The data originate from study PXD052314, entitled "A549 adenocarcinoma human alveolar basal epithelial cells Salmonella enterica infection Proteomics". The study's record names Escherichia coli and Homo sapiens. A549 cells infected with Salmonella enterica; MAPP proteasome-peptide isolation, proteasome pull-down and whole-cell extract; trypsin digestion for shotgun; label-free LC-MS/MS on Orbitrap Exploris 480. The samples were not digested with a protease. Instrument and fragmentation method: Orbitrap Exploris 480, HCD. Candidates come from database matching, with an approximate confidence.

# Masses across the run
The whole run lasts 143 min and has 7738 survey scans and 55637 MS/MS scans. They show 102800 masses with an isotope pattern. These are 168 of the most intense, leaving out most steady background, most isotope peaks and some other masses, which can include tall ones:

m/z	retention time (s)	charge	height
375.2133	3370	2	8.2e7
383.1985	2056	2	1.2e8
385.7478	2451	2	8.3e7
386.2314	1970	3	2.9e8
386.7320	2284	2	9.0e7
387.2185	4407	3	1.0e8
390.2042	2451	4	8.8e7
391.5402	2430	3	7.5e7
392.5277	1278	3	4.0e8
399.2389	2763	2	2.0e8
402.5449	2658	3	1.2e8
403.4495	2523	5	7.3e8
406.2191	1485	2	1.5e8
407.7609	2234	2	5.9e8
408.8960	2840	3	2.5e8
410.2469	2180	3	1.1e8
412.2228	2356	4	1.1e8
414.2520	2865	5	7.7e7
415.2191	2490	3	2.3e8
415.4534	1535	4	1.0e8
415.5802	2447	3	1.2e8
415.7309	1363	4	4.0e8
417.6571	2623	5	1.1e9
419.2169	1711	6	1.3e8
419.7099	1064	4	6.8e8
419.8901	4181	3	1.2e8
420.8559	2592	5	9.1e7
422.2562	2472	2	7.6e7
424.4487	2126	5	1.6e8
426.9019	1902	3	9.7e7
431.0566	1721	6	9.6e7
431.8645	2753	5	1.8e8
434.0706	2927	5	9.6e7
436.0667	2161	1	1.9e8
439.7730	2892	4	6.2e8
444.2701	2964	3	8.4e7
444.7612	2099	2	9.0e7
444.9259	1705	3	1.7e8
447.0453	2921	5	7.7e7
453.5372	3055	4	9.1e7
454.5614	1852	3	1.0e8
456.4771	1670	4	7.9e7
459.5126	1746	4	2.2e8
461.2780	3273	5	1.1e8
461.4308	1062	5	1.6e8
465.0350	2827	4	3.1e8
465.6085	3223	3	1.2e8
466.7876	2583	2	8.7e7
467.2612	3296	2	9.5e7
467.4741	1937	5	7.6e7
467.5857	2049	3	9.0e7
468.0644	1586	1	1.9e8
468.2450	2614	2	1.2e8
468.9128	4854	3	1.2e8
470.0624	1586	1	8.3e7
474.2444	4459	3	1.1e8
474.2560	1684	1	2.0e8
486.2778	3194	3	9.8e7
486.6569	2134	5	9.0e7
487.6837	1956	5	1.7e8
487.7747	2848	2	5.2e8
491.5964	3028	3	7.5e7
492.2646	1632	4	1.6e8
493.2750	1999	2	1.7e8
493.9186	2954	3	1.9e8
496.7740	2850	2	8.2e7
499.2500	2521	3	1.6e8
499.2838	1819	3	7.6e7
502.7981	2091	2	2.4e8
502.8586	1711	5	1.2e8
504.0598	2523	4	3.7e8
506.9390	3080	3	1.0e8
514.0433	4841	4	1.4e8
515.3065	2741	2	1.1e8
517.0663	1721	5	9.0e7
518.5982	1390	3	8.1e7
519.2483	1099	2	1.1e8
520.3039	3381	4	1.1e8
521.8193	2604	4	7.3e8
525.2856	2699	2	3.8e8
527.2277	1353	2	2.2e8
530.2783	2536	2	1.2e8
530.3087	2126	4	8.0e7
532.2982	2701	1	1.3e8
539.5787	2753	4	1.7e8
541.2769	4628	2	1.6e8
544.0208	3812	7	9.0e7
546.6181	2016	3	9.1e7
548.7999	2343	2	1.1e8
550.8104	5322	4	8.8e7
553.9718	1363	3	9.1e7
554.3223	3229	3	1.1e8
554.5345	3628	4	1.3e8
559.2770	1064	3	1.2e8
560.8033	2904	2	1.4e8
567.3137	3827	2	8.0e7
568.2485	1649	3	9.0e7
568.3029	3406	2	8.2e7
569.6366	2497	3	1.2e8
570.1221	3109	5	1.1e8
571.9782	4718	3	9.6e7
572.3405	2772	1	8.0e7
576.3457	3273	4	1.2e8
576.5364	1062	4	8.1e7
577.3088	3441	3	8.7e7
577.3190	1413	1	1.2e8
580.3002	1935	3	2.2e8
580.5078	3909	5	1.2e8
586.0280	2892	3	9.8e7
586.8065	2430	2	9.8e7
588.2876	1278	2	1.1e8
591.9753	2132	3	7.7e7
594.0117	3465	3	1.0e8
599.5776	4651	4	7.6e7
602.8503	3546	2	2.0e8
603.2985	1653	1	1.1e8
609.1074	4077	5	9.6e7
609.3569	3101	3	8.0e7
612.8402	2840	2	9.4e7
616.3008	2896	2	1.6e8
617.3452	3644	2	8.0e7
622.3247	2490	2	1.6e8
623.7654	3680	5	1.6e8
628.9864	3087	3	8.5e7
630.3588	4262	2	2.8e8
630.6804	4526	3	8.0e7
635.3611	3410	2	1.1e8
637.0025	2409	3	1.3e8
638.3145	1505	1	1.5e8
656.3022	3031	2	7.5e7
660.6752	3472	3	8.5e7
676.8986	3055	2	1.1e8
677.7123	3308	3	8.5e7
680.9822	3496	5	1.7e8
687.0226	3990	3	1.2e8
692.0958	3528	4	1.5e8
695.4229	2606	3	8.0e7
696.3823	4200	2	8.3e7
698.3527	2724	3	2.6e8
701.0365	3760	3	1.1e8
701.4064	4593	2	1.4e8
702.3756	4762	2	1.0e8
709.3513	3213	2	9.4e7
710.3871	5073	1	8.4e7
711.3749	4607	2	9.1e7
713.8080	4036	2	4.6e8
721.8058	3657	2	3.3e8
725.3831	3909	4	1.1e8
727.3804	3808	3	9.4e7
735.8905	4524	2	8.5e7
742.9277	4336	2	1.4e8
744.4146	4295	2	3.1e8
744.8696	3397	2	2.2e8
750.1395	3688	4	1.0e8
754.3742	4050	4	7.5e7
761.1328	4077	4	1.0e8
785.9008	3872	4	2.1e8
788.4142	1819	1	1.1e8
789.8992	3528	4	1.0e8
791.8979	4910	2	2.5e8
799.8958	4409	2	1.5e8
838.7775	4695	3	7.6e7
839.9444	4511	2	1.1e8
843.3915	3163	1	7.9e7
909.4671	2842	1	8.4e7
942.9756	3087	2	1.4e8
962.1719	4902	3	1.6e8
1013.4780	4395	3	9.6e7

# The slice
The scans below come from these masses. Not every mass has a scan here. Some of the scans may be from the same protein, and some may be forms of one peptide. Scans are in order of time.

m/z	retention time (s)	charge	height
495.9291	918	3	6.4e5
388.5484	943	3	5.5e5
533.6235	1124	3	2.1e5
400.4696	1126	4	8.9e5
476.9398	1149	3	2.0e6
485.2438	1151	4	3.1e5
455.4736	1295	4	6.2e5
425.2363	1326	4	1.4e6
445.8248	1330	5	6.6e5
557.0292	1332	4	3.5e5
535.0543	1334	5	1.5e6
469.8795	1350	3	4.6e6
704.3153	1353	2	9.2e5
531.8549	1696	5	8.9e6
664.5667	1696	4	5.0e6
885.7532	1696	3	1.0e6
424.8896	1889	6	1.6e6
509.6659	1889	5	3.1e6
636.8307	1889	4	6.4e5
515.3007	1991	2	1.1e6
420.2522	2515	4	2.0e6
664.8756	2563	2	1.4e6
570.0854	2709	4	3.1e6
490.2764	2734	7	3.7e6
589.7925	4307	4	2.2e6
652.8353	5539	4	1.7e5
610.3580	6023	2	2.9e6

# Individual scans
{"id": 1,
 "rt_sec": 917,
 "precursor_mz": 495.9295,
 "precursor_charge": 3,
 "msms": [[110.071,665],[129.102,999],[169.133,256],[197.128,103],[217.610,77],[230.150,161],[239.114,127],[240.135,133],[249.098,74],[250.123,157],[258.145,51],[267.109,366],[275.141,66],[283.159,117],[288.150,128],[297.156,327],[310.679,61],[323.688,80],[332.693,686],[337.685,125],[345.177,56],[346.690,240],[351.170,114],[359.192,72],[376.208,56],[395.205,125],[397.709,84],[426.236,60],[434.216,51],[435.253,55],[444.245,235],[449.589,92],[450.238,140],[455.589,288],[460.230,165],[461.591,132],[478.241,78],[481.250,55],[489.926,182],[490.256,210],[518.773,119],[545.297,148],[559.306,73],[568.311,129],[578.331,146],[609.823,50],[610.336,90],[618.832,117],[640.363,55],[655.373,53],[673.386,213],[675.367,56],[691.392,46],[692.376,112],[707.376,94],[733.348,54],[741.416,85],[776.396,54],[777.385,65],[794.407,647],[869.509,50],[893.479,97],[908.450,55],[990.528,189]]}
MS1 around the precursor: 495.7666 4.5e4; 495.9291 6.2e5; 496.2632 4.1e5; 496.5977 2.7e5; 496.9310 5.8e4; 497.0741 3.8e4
Sequence: HEKTPVSEKVTKC
How sure: near certain, 99%
Protein: Albumin (ALB, P02769, Bos taurus), a common contaminant
Fragment ions: 250.123 y2, 351.170 y3, 450.238 y4, 578.331 y5, 707.376 y6, 794.407 y7, 397.709 y7(2+), 893.479 y8, 990.528 y9, 610.336 y11(2+), 267.109 b2, 395.205 b3, 297.156 b5(2+), 692.376 b6, 346.690 b6(2+), 908.450 b8, 518.773 b9(2+), 568.311 b10(2+), 618.832 b11(2+), 776.396 y7-H2O, 777.385 y7-NH3, 249.098 b2-H2O, 478.241 b4-H2O, 288.150 b5-H2O(2+), 337.685 b6-H2O(2+), 559.306 b10-H2O(2+), 609.823 b11-H2O(2+), 239.114 a2, 489.926 prec-H2O(3+), 490.256 prec-NH3(3+), 169.133 internal PV-CO, 197.128 internal PV, 230.150 internal KT, 240.135 internal EK-H2O, 258.145 internal EK, 345.177 internal SEK, 359.192 internal EKT, 444.245 internal VSEK, 640.363 internal PVSEKV, 110.071 immonium H

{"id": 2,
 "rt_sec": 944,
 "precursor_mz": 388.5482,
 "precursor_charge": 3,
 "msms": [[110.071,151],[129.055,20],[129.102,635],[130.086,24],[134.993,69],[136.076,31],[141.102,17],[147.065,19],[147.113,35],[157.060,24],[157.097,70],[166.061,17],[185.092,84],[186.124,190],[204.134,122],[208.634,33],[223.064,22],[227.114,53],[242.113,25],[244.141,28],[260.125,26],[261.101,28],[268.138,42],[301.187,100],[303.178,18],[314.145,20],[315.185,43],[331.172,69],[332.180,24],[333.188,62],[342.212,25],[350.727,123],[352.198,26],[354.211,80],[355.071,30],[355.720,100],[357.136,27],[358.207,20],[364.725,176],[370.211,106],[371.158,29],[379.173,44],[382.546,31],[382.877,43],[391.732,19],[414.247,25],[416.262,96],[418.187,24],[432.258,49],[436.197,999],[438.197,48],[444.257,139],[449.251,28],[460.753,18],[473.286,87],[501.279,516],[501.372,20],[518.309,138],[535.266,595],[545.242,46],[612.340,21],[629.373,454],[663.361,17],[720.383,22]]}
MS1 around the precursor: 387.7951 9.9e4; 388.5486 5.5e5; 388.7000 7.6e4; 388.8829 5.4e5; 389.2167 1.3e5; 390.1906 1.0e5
Sequence: SRSLGKVGTRC
How sure: near certain, 99%
Protein: Albumin (ALB, P02769, Bos taurus), a common contaminant
Fragment ions: 379.173 y3, 436.197 y4, 535.266 y5, 268.138 y5(2+), 663.361 y6, 332.180 y6(2+), 720.383 y7, 460.753 y9(2+), 244.141 b2, 331.172 b3, 444.257 b4, 501.279 b5, 629.373 b6, 364.725 b7(2+), 261.101 y2-NH3, 418.187 y4-H2O, 227.114 b2-NH3, 314.145 b3-NH3, 355.720 b7-H2O(2+), 303.178 a3, 416.262 a4, 473.286 a5, 382.546 prec-H2O(3+), 382.877 prec-NH3(3+), 129.102 internal VG-CO, 157.097 internal VG, 186.124 internal GK, 342.212 internal GKVG, 414.247 internal RSLG

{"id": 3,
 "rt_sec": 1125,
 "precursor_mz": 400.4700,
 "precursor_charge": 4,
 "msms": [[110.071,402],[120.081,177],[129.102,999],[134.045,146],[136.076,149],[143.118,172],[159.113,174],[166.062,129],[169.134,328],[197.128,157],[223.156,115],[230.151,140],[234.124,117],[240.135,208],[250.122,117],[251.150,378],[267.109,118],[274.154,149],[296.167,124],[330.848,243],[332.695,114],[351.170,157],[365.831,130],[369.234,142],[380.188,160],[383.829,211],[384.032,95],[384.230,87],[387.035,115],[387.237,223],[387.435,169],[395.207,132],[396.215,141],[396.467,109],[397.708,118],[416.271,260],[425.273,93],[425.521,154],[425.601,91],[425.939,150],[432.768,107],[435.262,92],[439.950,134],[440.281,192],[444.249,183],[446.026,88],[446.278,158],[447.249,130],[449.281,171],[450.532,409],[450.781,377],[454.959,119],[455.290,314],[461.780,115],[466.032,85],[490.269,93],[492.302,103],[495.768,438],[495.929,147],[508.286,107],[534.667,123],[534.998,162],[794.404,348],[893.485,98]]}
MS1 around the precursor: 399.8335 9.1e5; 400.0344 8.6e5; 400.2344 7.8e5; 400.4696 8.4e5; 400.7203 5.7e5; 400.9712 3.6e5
Relative to scan 1, this peptide measures about 113.08 Da heavier. Shared peaks include that scan's y2, y3, y7 and y7(2+). Shifted by that mass: that scan's b3 to 508.286 (b4 here).
Sequence: LHEKTPVSEKVTKC
How sure: near certain, 99%
Protein: Albumin (ALB, P02769, Bos taurus), a common contaminant
Fragment ions: 250.122 y2, 351.170 y3, 794.404 y7, 397.708 y7(2+), 495.768 y9(2+), 330.848 y9(3+), 495.929 y13(3+), 251.150 b2, 508.286 b4, 296.167 b5-H2O(2+), 223.156 a2, 396.215 prec-NH3(4+), 395.207 internal HEK, 444.249 internal VSEK, 110.071 immonium H, 396.467 prec-NH3(4+)+i

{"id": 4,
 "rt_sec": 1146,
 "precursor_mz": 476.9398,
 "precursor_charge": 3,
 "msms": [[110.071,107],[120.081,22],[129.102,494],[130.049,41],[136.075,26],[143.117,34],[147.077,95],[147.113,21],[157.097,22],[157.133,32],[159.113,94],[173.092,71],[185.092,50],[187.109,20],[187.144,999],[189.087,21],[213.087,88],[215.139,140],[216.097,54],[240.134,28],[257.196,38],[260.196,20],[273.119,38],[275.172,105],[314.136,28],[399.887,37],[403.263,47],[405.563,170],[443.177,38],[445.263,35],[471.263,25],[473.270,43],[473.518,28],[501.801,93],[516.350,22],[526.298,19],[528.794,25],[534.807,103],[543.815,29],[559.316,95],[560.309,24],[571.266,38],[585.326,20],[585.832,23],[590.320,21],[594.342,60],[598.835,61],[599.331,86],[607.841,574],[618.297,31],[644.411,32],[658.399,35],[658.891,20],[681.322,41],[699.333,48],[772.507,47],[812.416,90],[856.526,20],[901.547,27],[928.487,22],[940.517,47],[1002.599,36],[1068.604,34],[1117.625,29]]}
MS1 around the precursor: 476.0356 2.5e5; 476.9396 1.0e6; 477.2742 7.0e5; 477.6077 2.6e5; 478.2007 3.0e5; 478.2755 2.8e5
Sequence: TLPDTEKQIKKQ
How sure: near certain, 99%
Protein: Albumin (ALB, P02769, Bos taurus), a common contaminant
Fragment ions: 147.077 y1, 275.172 y2, 403.263 y3, 516.350 y4, 644.411 y5, 772.507 y6, 901.547 y7, 1002.599 y8, 501.801 y8(2+), 1117.625 y9, 559.316 y9(2+), 607.841 y10(2+), 405.563 y10(3+), 215.139 b2, 130.049 y1-NH3, 598.835 y10-H2O(2+), 599.331 y10-NH3(2+), 187.144 a2, 471.263 prec-NH3(3+), 185.092 internal PD-CO, 213.087 internal PD, 257.196 internal KK, 314.136 internal PDT, 443.177 internal PDTE, 699.333 internal PDTEKQ

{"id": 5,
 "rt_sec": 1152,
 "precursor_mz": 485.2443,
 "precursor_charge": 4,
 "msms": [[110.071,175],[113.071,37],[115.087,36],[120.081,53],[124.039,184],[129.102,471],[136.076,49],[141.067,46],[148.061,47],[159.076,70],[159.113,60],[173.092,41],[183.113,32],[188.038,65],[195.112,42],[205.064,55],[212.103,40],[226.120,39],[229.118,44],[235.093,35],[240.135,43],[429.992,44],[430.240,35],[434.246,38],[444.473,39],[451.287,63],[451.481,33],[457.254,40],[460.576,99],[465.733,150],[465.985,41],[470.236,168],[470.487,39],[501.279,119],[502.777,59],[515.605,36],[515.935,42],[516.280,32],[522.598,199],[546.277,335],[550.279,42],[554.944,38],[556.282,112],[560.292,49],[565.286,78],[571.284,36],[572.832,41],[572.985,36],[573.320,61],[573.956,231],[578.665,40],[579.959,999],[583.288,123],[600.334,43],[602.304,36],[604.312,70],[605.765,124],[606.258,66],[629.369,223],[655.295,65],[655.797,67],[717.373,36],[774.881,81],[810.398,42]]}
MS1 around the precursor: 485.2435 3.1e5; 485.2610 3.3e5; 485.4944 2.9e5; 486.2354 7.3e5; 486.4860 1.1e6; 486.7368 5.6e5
Against scan 2, the neutral mass is about 774.33 Da heavier. Recurring here: that scan's b5 and b6. Shifted by that mass, divided by the ion's charge: scan 2's y5(2+) to 655.295 (y12(2+) here).
Sequence: SRSLGKVGTRCCTKPESE
How sure: very likely, 90%
Protein: Albumin (ALB, P02769, Bos taurus), a common contaminant
Fragment ions: 148.061 y1, 235.093 y2, 605.765 y11(2+), 655.295 y12(2+), 501.279 b5, 629.369 b6, 573.320 b11(2+), 655.797 y12(2+)+i

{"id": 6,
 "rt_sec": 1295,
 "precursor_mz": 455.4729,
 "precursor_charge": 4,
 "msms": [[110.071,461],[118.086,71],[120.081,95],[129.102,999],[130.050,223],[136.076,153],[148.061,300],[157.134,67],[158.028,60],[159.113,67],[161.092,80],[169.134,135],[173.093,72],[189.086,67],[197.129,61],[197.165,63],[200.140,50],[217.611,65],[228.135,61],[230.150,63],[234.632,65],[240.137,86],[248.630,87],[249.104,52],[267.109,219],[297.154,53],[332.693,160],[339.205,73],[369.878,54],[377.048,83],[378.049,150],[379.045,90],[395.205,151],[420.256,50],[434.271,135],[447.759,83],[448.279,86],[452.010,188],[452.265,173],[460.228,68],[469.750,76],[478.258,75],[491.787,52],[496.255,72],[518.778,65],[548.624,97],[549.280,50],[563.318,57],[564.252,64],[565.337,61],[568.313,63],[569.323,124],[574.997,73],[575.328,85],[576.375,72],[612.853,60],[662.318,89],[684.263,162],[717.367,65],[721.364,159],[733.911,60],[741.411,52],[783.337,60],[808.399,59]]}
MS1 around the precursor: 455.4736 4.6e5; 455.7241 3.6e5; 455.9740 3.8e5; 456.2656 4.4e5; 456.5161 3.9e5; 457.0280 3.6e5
Relative to scan 1, this peptide measures about 333.10 Da heavier. Recurring here: that scan's b2, b3, b5(2+), b9(2+) and b10(2+). Shifted by that mass, divided by the ion's charge: that scan's y3 to 684.263 (y6 here), y4 to 783.337 (y7 here), y7(2+) to 564.252 (y10(2+) here).
Sequence: HEKTPVSEKVTKCCTE
How sure: near certain, 99%
Protein: Albumin (ALB, P02769, Bos taurus), a common contaminant
Fragment ions: 148.061 y1, 249.104 y2, 684.263 y6, 783.337 y7, 564.252 y10(2+), 662.318 y12(2+), 267.109 b2, 395.205 b3, 496.255 b4, 248.630 b4(2+), 297.154 b5(2+), 518.778 b9(2+), 568.313 b10(2+), 130.050 y1-H2O, 110.071 immonium H

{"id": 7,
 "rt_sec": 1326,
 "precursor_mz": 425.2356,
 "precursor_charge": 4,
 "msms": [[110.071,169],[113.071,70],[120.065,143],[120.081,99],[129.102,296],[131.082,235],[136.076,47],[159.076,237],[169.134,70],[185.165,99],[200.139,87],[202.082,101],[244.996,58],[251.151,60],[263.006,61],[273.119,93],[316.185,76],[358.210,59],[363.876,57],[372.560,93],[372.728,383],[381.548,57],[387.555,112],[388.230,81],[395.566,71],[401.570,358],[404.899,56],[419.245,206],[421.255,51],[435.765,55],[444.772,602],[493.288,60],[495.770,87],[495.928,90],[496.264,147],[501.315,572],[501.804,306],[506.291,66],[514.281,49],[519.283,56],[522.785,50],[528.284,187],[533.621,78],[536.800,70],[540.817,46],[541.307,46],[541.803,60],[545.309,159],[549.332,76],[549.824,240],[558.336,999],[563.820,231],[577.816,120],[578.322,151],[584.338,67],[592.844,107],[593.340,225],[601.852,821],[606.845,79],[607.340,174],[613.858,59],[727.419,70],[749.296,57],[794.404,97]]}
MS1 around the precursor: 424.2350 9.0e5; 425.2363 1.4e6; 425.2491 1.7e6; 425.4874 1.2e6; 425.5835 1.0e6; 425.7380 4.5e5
Compared with scan 3, the neutral mass is about 99.06 Da heavier. The peaks in common include that scan's y7, y9(2+) and y13(3+).
Sequence: VLHEKTPVSEKVTKC
How sure: very likely, 90%
Protein: Albumin (ALB, P02769, Bos taurus), a common contaminant
Fragment ions: 578.322 y5, 794.404 y7, 495.770 y9(2+), 495.928 y13(3+), 533.621 y14(3+), 185.165 a2, 110.071 immonium H, 496.264 y13(3+)+i

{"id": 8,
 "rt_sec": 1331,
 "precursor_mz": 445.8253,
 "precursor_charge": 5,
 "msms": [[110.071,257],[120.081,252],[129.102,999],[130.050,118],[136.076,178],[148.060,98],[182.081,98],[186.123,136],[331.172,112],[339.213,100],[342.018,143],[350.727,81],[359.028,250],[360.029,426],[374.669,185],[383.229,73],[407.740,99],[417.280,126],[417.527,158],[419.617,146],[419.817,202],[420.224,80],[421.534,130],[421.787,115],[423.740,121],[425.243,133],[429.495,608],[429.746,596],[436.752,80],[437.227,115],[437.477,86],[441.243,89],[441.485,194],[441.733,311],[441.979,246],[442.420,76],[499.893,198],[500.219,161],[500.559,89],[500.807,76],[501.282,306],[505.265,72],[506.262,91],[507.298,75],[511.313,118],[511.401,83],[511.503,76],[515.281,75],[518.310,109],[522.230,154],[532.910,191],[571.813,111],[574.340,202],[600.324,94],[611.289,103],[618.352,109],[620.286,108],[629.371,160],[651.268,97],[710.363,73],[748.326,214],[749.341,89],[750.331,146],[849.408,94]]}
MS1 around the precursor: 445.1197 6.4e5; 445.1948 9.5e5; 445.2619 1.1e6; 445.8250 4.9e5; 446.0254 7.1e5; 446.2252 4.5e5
Compared with scan 5, this peptide measures about 287.14 Da heavier. Recurring here: that scan's b5 and b6. Shifted by that mass, divided by the ion's charge: scan 5's y2 to 522.230 (y4 here), y11(2+) to 749.341 (y13(2+) here).
Sequence: SRSLGKVGTRCCTKPESERM
How sure: very likely, 90%
Protein: Albumin (ALB, P02769, Bos taurus), a common contaminant
Fragment ions: 522.230 y4, 651.268 y5, 748.326 y6, 374.669 y6(2+), 749.341 y13(2+), 499.893 y13(3+), 532.910 y14(3+), 331.172 b3, 501.282 b5, 629.371 b6, 442.420 prec-NH3(5+)

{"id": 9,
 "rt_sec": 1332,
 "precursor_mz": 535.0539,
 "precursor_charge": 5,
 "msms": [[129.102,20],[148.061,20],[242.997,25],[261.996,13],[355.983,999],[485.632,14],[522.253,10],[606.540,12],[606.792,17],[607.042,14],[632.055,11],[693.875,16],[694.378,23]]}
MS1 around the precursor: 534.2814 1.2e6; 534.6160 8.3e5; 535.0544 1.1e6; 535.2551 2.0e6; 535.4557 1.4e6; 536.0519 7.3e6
Sequence: SRSLGKVGTRCCTKPESERM[Oxidation]PCTE
How sure: toss-up, 60%
Not ruled out: another sequence or form (toss-up, 40%)
Protein: Albumin (ALB, P02769, Bos taurus), a common contaminant, if the peptide is right
Fragment ions: 148.061 y1, 522.253 prec-CH4SO(5+)

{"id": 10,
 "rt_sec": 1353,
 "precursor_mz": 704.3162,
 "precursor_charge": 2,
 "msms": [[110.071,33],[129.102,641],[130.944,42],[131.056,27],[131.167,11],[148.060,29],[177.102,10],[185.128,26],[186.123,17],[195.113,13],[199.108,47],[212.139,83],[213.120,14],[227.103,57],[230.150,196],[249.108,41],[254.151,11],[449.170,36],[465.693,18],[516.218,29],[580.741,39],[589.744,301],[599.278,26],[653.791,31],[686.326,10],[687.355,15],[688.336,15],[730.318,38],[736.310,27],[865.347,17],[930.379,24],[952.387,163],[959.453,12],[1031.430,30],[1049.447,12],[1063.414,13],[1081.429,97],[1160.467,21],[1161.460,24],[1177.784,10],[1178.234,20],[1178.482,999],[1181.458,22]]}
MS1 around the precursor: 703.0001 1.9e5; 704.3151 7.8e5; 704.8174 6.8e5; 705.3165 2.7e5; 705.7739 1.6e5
Sequence: TKPESERMPCTE
How sure: near certain, 99%
Protein: Albumin (ALB, P02769, Bos taurus), a common contaminant
Fragment ions: 148.060 y1, 249.108 y2, 449.170 y4, 736.310 y6, 865.347 y7, 952.387 y8, 1081.429 y9, 1178.482 y10, 589.744 y10(2+), 653.791 y11(2+), 230.150 b2, 959.453 b8, 1063.414 y9-H2O, 1160.467 y10-H2O, 1161.460 y10-NH3, 580.741 y10-H2O(2+), 212.139 b2-H2O, 213.120 b2-NH3, 199.108 internal PE-CO, 227.103 internal PE, 599.278 internal PESER, 730.318 internal PESERM

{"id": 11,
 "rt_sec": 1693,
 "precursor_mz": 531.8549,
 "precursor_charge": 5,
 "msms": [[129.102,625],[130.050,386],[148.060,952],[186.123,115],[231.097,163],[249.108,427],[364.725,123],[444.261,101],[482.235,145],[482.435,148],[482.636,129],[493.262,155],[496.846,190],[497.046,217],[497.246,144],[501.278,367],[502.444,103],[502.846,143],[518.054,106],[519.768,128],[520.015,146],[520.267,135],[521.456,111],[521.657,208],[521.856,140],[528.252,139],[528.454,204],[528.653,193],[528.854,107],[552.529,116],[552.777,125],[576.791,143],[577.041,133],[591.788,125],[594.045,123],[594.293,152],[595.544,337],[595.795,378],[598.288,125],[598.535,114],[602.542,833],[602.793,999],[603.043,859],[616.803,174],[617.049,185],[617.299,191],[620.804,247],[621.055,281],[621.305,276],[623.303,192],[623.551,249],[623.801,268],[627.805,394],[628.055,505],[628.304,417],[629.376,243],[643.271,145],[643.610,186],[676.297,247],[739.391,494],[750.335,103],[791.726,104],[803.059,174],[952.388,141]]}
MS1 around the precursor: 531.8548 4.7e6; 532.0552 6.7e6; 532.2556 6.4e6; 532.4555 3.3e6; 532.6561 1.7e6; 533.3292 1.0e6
Against scan 8, the neutral mass is about 430.15 Da heavier. Recurring here: scan 8's b5 and b6. Moved by the same mass, divided by the ion's charge: that scan's y4 to 952.388 (y8 here), y13(3+) to 643.271 (y17(3+) here), y14(3+) to 676.297 (y18(3+) here).
Sequence: SRSLGKVGTRCCTKPESERMPCTE
How sure: very likely, 90%
Protein: Albumin (ALB, P02769, Bos taurus), a common contaminant
Fragment ions: 148.060 y1, 249.108 y2, 952.388 y8, 643.271 y17(3+), 676.297 y18(3+), 444.261 b4, 501.278 b5, 629.376 b6, 364.725 b7(2+), 739.391 b14(2+), 493.262 b14(3+), 803.059 b22(3+), 130.050 y1-H2O, 231.097 y2-H2O, 528.252 prec-H2O(5+), 528.454 prec-NH3(5+), 528.653 prec-NH3(5+)+i, 528.854 prec-NH3(5+)+2i, 643.610 y17(3+)+i

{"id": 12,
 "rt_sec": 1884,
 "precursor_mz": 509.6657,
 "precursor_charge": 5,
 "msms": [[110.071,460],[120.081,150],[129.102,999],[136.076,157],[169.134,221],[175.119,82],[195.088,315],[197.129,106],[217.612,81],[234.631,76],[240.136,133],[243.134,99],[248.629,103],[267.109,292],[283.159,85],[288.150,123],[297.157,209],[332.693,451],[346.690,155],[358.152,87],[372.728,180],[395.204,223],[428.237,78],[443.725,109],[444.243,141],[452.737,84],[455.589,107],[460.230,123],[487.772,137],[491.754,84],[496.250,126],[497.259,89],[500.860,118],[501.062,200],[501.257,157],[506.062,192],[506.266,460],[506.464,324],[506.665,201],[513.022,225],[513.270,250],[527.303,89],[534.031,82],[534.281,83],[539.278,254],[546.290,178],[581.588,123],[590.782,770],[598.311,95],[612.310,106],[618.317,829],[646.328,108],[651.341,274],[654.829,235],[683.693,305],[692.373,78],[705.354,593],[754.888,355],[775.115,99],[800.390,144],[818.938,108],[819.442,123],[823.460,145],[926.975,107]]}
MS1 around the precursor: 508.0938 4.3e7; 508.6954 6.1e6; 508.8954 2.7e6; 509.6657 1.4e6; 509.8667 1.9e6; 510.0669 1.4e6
Against scan 6, the neutral mass is about 725.43 Da heavier. The peaks in common include scan 6's b2, b3, b4, b4(2+) and b5(2+). Moved by the same mass, divided by the ion's charge: that scan's y10(2+) to 926.975 (y16(2+) here).
Sequence: HEKTPVSEKVTKCCTESLVNRR
How sure: near certain, 99%
Protein: Albumin (ALB, P02769, Bos taurus), a common contaminant
Fragment ions: 175.119 y1, 372.728 y6(2+), 487.772 y8(2+), 539.278 y9(2+), 590.782 y10(2+), 654.829 y11(2+), 705.354 y12(2+), 754.888 y13(2+), 818.938 y14(2+), 546.290 y14(3+), 926.975 y16(2+), 618.317 y16(3+), 651.341 y17(3+), 683.693 y18(3+), 267.109 b2, 395.204 b3, 496.250 b4, 248.629 b4(2+), 297.157 b5(2+), 692.373 b6, 346.690 b6(2+), 455.589 b12(3+), 428.237 y3-NH3, 527.303 y4-NH3, 288.150 b5-H2O(2+), 506.062 prec-H2O(5+), 506.266 prec-NH3(5+), 169.134 internal PV-CO, 197.129 internal PV, 444.243 internal VSEK, 110.071 immonium H, 506.464 prec-NH3(5+)+i, 506.665 prec-NH3(5+)+2i, 819.442 y14(2+)+i

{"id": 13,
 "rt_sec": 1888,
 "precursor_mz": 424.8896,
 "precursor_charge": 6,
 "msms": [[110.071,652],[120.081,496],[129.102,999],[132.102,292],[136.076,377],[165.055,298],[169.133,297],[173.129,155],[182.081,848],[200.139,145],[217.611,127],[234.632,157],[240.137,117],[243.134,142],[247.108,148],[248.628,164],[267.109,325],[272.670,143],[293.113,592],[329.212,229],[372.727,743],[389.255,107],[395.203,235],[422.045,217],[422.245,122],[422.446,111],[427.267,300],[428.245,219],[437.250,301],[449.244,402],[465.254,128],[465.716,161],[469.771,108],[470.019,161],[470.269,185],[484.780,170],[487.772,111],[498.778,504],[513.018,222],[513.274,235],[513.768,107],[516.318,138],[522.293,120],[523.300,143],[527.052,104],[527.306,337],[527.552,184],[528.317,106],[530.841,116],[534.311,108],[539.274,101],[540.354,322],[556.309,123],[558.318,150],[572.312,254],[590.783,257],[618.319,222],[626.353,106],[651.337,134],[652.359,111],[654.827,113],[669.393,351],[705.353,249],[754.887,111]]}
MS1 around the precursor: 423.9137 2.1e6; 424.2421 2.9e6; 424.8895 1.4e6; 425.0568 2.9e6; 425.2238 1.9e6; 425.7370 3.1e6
The same neutral mass as scan 12, in a different charge state and at about the same time. Recurring here: scan 12's y8(2+), y9(2+), y10(2+), y11(2+), y12(2+), y13(2+), y16(3+) and y17(3+).
Sequence: HEKTPVSEKVTKCCTESLVNRR
How sure: near certain, 99%
Protein: Albumin (ALB, P02769, Bos taurus), a common contaminant
Fragment ions: 272.670 y4(2+), 329.212 y5(2+), 372.727 y6(2+), 437.250 y7(2+), 487.772 y8(2+), 539.274 y9(2+), 590.783 y10(2+), 654.827 y11(2+), 705.353 y12(2+), 754.887 y13(2+), 618.319 y16(3+), 651.337 y17(3+), 267.109 b2, 395.203 b3, 248.628 b4(2+), 527.306 y4-NH3, 110.071 immonium H

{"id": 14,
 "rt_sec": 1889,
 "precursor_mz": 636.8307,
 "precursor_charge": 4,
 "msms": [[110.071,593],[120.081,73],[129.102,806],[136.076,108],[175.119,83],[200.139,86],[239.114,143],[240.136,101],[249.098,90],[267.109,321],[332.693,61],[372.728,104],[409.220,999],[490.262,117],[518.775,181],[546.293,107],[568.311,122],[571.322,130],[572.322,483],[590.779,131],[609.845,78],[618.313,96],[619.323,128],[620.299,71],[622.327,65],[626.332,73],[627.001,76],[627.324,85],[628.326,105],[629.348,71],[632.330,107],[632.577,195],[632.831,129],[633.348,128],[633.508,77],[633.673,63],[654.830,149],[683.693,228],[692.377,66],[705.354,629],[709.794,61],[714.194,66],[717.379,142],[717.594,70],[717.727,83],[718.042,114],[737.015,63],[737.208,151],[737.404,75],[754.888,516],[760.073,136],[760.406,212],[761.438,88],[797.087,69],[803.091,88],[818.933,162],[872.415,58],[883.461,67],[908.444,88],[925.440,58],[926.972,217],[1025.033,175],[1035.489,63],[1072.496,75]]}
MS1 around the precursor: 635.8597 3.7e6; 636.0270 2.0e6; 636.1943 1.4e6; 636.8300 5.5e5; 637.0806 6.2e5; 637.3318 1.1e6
The same neutral mass as scan 13, at another charge and at about the same time. The peaks in common include scan 13's b2, y6(2+), y10(2+), y11(2+), y12(2+), y13(2+) and y16(3+).
Sequence: HEKTPVSEKVTKCCTESLVNRR
How sure: near certain, 99%
Protein: Albumin (ALB, P02769, Bos taurus), a common contaminant
Fragment ions: 175.119 y1, 372.728 y6(2+), 590.779 y10(2+), 654.830 y11(2+), 705.354 y12(2+), 754.888 y13(2+), 818.933 y14(2+), 546.293 y14(3+), 883.461 y15(2+), 926.972 y16(2+), 618.313 y16(3+), 1025.033 y18(2+), 683.693 y18(3+), 717.379 y19(3+), 760.073 y20(3+), 803.091 y21(3+), 267.109 b2, 692.377 b6, 908.444 b8, 518.775 b9(2+), 568.311 b10(2+), 249.098 b2-H2O, 239.114 a2, 632.330 prec-H2O(4+), 632.577 prec-NH3(4+), 110.071 immonium H, 632.831 prec-NH3(4+)+i, 760.406 y20(3+)+i

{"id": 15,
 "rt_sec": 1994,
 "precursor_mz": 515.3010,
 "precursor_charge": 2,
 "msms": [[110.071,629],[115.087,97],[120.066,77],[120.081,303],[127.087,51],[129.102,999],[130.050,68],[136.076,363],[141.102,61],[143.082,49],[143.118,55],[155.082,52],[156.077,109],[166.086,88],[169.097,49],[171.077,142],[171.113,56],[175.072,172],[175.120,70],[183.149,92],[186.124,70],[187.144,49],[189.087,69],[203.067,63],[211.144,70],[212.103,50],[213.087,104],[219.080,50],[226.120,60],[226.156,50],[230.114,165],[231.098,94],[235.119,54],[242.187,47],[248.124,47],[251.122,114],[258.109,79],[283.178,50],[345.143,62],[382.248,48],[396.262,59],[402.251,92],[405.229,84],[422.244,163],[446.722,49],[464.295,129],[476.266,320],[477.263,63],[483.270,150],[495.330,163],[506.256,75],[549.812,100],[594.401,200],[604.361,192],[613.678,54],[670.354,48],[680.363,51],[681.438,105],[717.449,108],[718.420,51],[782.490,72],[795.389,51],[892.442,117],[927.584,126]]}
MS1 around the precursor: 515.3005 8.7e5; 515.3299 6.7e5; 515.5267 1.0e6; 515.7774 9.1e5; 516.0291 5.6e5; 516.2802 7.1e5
Sequence: GPKLVVSTQT
How sure: very likely, 90%
Protein: Albumin (ALB, P02769, Bos taurus), a common contaminant
Fragment ions: 120.066 y1, 248.124 y2, 155.082 b2, 283.178 b3, 396.262 b4, 495.330 b5, 594.401 b6, 681.438 b7, 782.490 b8, 230.114 y2-H2O, 231.098 y2-NH3, 127.087 a2
Apparently also in the isolation window: DSEDKDKEGKPLLKAVMR/4 at m/z 515.53, with 175.120 y1, 203.067 b2, 405.229 y3, 476.266 y4, 604.361 y5, 717.449 y6, 927.584 y8

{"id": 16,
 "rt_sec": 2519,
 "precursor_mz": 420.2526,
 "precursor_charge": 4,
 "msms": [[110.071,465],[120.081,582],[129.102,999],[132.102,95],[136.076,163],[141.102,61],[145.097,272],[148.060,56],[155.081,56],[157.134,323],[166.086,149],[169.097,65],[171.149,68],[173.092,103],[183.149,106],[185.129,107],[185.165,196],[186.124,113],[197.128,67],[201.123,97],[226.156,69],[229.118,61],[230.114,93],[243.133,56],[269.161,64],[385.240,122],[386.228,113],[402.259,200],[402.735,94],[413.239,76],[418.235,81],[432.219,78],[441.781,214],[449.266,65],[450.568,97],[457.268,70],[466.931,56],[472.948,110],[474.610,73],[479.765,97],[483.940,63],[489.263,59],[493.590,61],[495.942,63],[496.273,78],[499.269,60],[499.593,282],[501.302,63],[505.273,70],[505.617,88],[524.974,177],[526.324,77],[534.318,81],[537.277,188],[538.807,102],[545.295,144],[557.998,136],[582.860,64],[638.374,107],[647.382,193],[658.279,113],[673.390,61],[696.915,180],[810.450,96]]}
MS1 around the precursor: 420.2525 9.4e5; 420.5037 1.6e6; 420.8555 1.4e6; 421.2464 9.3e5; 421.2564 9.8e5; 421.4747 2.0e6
Sequence: TALVELLKHKPKATE
How sure: near certain, 99%
Protein: Albumin (ALB, P02769, Bos taurus), a common contaminant
Fragment ions: 148.060 y1, 545.295 y5, 673.390 y6, 810.450 y7, 526.324 y9(2+), 582.860 y10(2+), 647.382 y11(2+), 696.915 y12(2+), 173.092 b2, 638.374 y11-H2O(2+), 155.081 b2-H2O, 496.273 b5-H2O, 145.097 a2, 413.239 internal ALVE, 110.071 immonium H

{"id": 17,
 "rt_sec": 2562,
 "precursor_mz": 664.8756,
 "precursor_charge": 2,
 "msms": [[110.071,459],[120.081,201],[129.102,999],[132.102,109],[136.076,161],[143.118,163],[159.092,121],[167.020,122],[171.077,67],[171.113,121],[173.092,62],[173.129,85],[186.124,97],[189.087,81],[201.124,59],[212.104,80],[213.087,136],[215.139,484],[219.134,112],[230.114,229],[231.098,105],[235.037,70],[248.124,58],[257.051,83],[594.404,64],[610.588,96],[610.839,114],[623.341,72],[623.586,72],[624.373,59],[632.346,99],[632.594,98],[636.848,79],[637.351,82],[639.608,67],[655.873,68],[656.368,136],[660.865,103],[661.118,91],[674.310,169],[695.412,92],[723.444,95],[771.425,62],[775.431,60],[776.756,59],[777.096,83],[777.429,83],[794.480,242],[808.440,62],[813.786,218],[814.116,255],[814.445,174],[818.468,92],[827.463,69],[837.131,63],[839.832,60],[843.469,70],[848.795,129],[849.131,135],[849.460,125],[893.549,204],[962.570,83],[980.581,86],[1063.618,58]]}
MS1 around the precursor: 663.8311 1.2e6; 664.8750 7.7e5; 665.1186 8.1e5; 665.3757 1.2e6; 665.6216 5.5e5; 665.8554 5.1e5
Against scan 15, the neutral mass is about 299.15 Da heavier. The peaks in common include that scan's y2. Shifted by that mass: scan 15's b4 to 695.412 (b7 here), b5 to 794.480 (b8 here), b6 to 893.549 (b9 here), b7 to 980.581 (b10 here).
Sequence: AVEGPKLVVSTQT
How sure: near certain, 98%
Protein: Albumin (ALB, P02769, Bos taurus), a common contaminant
Fragment ions: 248.124 y2, 171.113 b2, 695.412 b7, 794.480 b8, 893.549 b9, 980.581 b10, 230.114 y2-H2O, 231.098 y2-NH3, 962.570 b10-H2O, 1063.618 b11-H2O, 143.118 a2, 655.873 prec-H2O(2+), 656.368 prec-NH3(2+)

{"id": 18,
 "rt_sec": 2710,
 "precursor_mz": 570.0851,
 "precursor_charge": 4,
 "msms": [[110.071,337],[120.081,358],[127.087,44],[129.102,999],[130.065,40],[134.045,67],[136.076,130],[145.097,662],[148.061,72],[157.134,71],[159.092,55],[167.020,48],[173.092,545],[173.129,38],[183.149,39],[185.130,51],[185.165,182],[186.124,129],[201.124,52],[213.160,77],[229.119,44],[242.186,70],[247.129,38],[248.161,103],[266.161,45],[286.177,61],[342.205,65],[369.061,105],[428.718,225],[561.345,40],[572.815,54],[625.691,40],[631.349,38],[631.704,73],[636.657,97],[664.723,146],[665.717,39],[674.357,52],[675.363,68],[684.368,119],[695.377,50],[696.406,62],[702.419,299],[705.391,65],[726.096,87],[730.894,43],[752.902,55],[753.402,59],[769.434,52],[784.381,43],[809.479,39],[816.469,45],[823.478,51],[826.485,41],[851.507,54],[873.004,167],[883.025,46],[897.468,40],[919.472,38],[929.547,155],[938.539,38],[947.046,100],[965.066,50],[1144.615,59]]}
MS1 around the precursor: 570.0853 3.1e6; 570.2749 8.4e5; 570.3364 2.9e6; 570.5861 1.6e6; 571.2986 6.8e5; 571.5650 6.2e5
Compared with scan 16, the neutral mass is about 599.33 Da heavier. Shared peaks include that scan's b2. Moved by the same mass, divided by the ion's charge: scan 16's y5 to 1144.615 (y10 here), y11(2+) to 947.046 (y16(2+) here).
Sequence: TALVELLKHKPKATEEQLKT
How sure: very likely, 90%
Protein: Albumin (ALB, P02769, Bos taurus), a common contaminant
Fragment ions: 248.161 y2, 919.472 y8, 1144.615 y10, 572.815 y10(2+), 705.391 y12(2+), 769.434 y13(2+), 947.046 y16(2+), 631.704 y16(3+), 664.723 y17(3+), 702.419 y18(3+), 726.096 y19(3+), 173.092 b2, 286.177 b3, 938.539 y16-NH3(2+), 145.097 a2, 342.205 internal LVE, 110.071 immonium H

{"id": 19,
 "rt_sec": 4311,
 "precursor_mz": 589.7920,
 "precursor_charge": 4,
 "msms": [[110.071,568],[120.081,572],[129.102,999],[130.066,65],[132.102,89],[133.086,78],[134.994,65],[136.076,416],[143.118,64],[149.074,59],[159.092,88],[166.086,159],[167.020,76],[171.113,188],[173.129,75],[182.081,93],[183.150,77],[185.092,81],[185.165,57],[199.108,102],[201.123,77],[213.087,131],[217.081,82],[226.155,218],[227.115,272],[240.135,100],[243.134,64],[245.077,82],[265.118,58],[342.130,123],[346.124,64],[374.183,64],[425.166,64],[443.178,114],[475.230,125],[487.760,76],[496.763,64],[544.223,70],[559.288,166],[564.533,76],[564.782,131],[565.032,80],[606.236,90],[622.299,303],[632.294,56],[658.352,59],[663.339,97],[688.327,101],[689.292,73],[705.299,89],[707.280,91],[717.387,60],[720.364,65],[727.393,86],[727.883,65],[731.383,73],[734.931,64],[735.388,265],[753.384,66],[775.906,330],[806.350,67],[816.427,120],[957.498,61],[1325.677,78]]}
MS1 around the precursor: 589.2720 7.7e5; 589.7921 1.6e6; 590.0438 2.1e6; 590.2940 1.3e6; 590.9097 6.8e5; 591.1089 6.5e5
Sequence: TPDETYVPKAFDEKLFTFHA
How sure: near certain, 99%
Protein: Albumin (ALB, P02769, Bos taurus), a common contaminant
Fragment ions: 227.115 y2, 374.183 y3, 475.230 y4, 622.299 y5, 735.388 y6, 496.763 y8(2+), 1325.677 y11, 663.339 y11(2+), 775.906 y13(2+), 957.498 y16(2+), 564.533 y19(4+), 199.108 b2, 443.178 b4, 544.223 b5, 707.280 b6, 806.350 b7, 487.760 y8-H2O(2+), 816.427 y14-H2O(2+), 425.166 b4-H2O, 171.113 a2, 185.092 internal PD-CO, 213.087 internal PD, 217.081 internal DE-CO, 226.155 internal PK, 245.077 internal DE, 265.118 internal TY, 342.130 internal PDE, 346.124 internal DET, 559.288 internal PKAFD, 688.327 internal PKAFDE, 110.071 immonium H, 120.081 immonium F, 136.076 immonium Y, 564.782 y19(4+)+i, 565.032 y19(4+)+2i

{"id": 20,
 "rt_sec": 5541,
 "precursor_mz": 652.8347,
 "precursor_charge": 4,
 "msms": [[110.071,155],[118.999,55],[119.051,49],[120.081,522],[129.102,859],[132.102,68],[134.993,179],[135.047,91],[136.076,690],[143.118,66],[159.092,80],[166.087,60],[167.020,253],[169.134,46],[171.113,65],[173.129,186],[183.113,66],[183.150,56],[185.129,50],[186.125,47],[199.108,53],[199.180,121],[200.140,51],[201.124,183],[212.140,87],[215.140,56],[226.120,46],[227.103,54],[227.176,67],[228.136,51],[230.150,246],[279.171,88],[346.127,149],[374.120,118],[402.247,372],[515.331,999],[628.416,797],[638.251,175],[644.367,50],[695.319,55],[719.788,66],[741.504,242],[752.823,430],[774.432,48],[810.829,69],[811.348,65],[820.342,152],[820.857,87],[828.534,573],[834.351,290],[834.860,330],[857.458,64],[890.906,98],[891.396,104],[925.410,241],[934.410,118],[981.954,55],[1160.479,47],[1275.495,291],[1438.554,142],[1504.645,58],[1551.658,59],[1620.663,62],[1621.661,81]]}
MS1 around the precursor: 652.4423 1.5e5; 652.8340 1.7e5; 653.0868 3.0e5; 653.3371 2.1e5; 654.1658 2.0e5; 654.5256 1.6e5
Sequence: TKPESERMPCTEDYLSLILNRL
How sure: very likely, 90%
Protein: Albumin (ALB, P02769, Bos taurus), a common contaminant
Fragment ions: 132.102 y1, 402.247 y3, 515.331 y4, 628.416 y5, 741.504 y6, 828.534 y7, 230.150 b2, 695.319 b12(2+), 1504.645 b13, 752.823 b13(2+), 834.351 b14(2+), 890.906 b15(2+), 934.410 b16(2+), 212.140 b2-H2O, 925.410 b16-H2O(2+), 981.954 b17-H2O(2+), 173.129 internal LS-CO, 183.113 internal LS-H2O, 199.108 internal PE-CO, 199.180 internal LI-CO, 200.140 internal LN-CO, 201.124 internal LS, 227.103 internal PE, 227.176 internal LI, 228.136 internal LN, 346.127 internal ESE, 136.076 immonium Y, 834.860 b14(2+)+i

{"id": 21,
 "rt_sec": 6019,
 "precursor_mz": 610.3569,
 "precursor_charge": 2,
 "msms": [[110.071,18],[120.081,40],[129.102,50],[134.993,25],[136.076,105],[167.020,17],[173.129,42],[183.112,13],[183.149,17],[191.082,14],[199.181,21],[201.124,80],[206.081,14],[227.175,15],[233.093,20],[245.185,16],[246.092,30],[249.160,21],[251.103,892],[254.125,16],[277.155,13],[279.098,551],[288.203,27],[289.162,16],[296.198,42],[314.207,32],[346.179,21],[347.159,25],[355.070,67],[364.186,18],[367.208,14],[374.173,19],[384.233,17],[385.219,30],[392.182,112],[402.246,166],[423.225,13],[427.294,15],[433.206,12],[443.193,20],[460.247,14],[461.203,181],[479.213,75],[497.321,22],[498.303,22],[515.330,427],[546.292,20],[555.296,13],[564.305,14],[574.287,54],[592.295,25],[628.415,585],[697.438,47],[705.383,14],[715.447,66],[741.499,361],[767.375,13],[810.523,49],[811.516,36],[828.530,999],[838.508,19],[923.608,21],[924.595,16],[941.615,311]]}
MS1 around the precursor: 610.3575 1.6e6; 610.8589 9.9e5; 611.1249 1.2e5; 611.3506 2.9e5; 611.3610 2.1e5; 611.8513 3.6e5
Relative to scan 20, this peptide measures about 1388.61 Da lighter. Recurring here: scan 20's y3, y4, y5, y6 and y7.
Sequence: DYLSLILNRL
How sure: near certain, 99%
Protein: Albumin (ALB, P02769, Bos taurus), a common contaminant
Fragment ions: 288.203 y2, 402.246 y3, 515.330 y4, 628.415 y5, 741.499 y6, 828.530 y7, 941.615 y8, 279.098 b2, 392.182 b3, 479.213 b4, 592.295 b5, 705.383 b6, 384.233 y3-H2O, 385.219 y3-NH3, 497.321 y4-H2O, 498.303 y4-NH3, 810.523 y7-H2O, 923.608 y8-H2O, 924.595 y8-NH3, 374.173 b3-H2O, 461.203 b4-H2O, 574.287 b5-H2O, 251.103 a2, 364.186 a3, 564.305 a5, 173.129 internal LS-CO, 183.112 internal LS-H2O, 199.181 internal LI-CO, 201.124 internal LS, 227.175 internal LI, 249.160 internal YL-CO, 277.155 internal YL, 296.198 internal LSL-H2O, 314.207 internal LSL, 427.294 internal LSLI, 136.076 immonium Y

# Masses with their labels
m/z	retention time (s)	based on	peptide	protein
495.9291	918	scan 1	HEKTPVSEKVTKC	ALB of Bos taurus, a contaminant
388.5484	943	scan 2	SRSLGKVGTRC	ALB of Bos taurus, a contaminant
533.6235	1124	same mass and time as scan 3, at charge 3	LHEKTPVSEKVTKC	ALB of Bos taurus, a contaminant
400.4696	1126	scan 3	LHEKTPVSEKVTKC	ALB of Bos taurus, a contaminant
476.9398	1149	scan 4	TLPDTEKQIKKQ	ALB of Bos taurus, a contaminant
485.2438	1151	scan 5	SRSLGKVGTRCCTKPESE	ALB of Bos taurus, a contaminant
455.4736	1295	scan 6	HEKTPVSEKVTKCCTE	ALB of Bos taurus, a contaminant
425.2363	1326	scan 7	VLHEKTPVSEKVTKC	ALB of Bos taurus, a contaminant
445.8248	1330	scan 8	SRSLGKVGTRCCTKPESERM	ALB of Bos taurus, a contaminant
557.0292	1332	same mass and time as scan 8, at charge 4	SRSLGKVGTRCCTKPESERM	ALB of Bos taurus, a contaminant
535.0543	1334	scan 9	SRSLGKVGTRCCTKPESERM[Oxidation]PCTE (uncertain)	ALB of Bos taurus, a contaminant, if the peptide is right
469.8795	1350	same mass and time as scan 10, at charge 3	TKPESERMPCTE	ALB of Bos taurus, a contaminant
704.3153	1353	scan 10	TKPESERMPCTE	ALB of Bos taurus, a contaminant
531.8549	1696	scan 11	SRSLGKVGTRCCTKPESERMPCTE	ALB of Bos taurus, a contaminant
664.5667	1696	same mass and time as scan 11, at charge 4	SRSLGKVGTRCCTKPESERMPCTE	ALB of Bos taurus, a contaminant
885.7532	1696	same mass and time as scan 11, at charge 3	SRSLGKVGTRCCTKPESERMPCTE	ALB of Bos taurus, a contaminant
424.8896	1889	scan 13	HEKTPVSEKVTKCCTESLVNRR	ALB of Bos taurus, a contaminant
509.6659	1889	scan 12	HEKTPVSEKVTKCCTESLVNRR	ALB of Bos taurus, a contaminant
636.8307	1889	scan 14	HEKTPVSEKVTKCCTESLVNRR	ALB of Bos taurus, a contaminant
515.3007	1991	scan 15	GPKLVVSTQT	ALB of Bos taurus, a contaminant
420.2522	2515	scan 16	TALVELLKHKPKATE	ALB of Bos taurus, a contaminant
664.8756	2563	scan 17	AVEGPKLVVSTQT	ALB of Bos taurus, a contaminant
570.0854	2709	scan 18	TALVELLKHKPKATEEQLKT	ALB of Bos taurus, a contaminant
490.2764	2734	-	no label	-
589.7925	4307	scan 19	TPDETYVPKAFDEKLFTFHA	ALB of Bos taurus, a contaminant
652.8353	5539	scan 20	TKPESERMPCTEDYLSLILNRL	ALB of Bos taurus, a contaminant
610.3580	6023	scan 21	DYLSLILNRL	ALB of Bos taurus, a contaminant

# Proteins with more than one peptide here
- Scans 1, 2, 3, 4, 5, 6, 7, 8, 10, 11, 12, 13, 14, 15, 16, 17, 18, 19, 20 and 21: 18 peptides of Albumin (ALB, P02769, Bos taurus), a common contaminant. These scans cover residues 450-483, 485-508, 515-534, 538-569 and 592-604 of its 607 residues. Scan 9 may belong here too.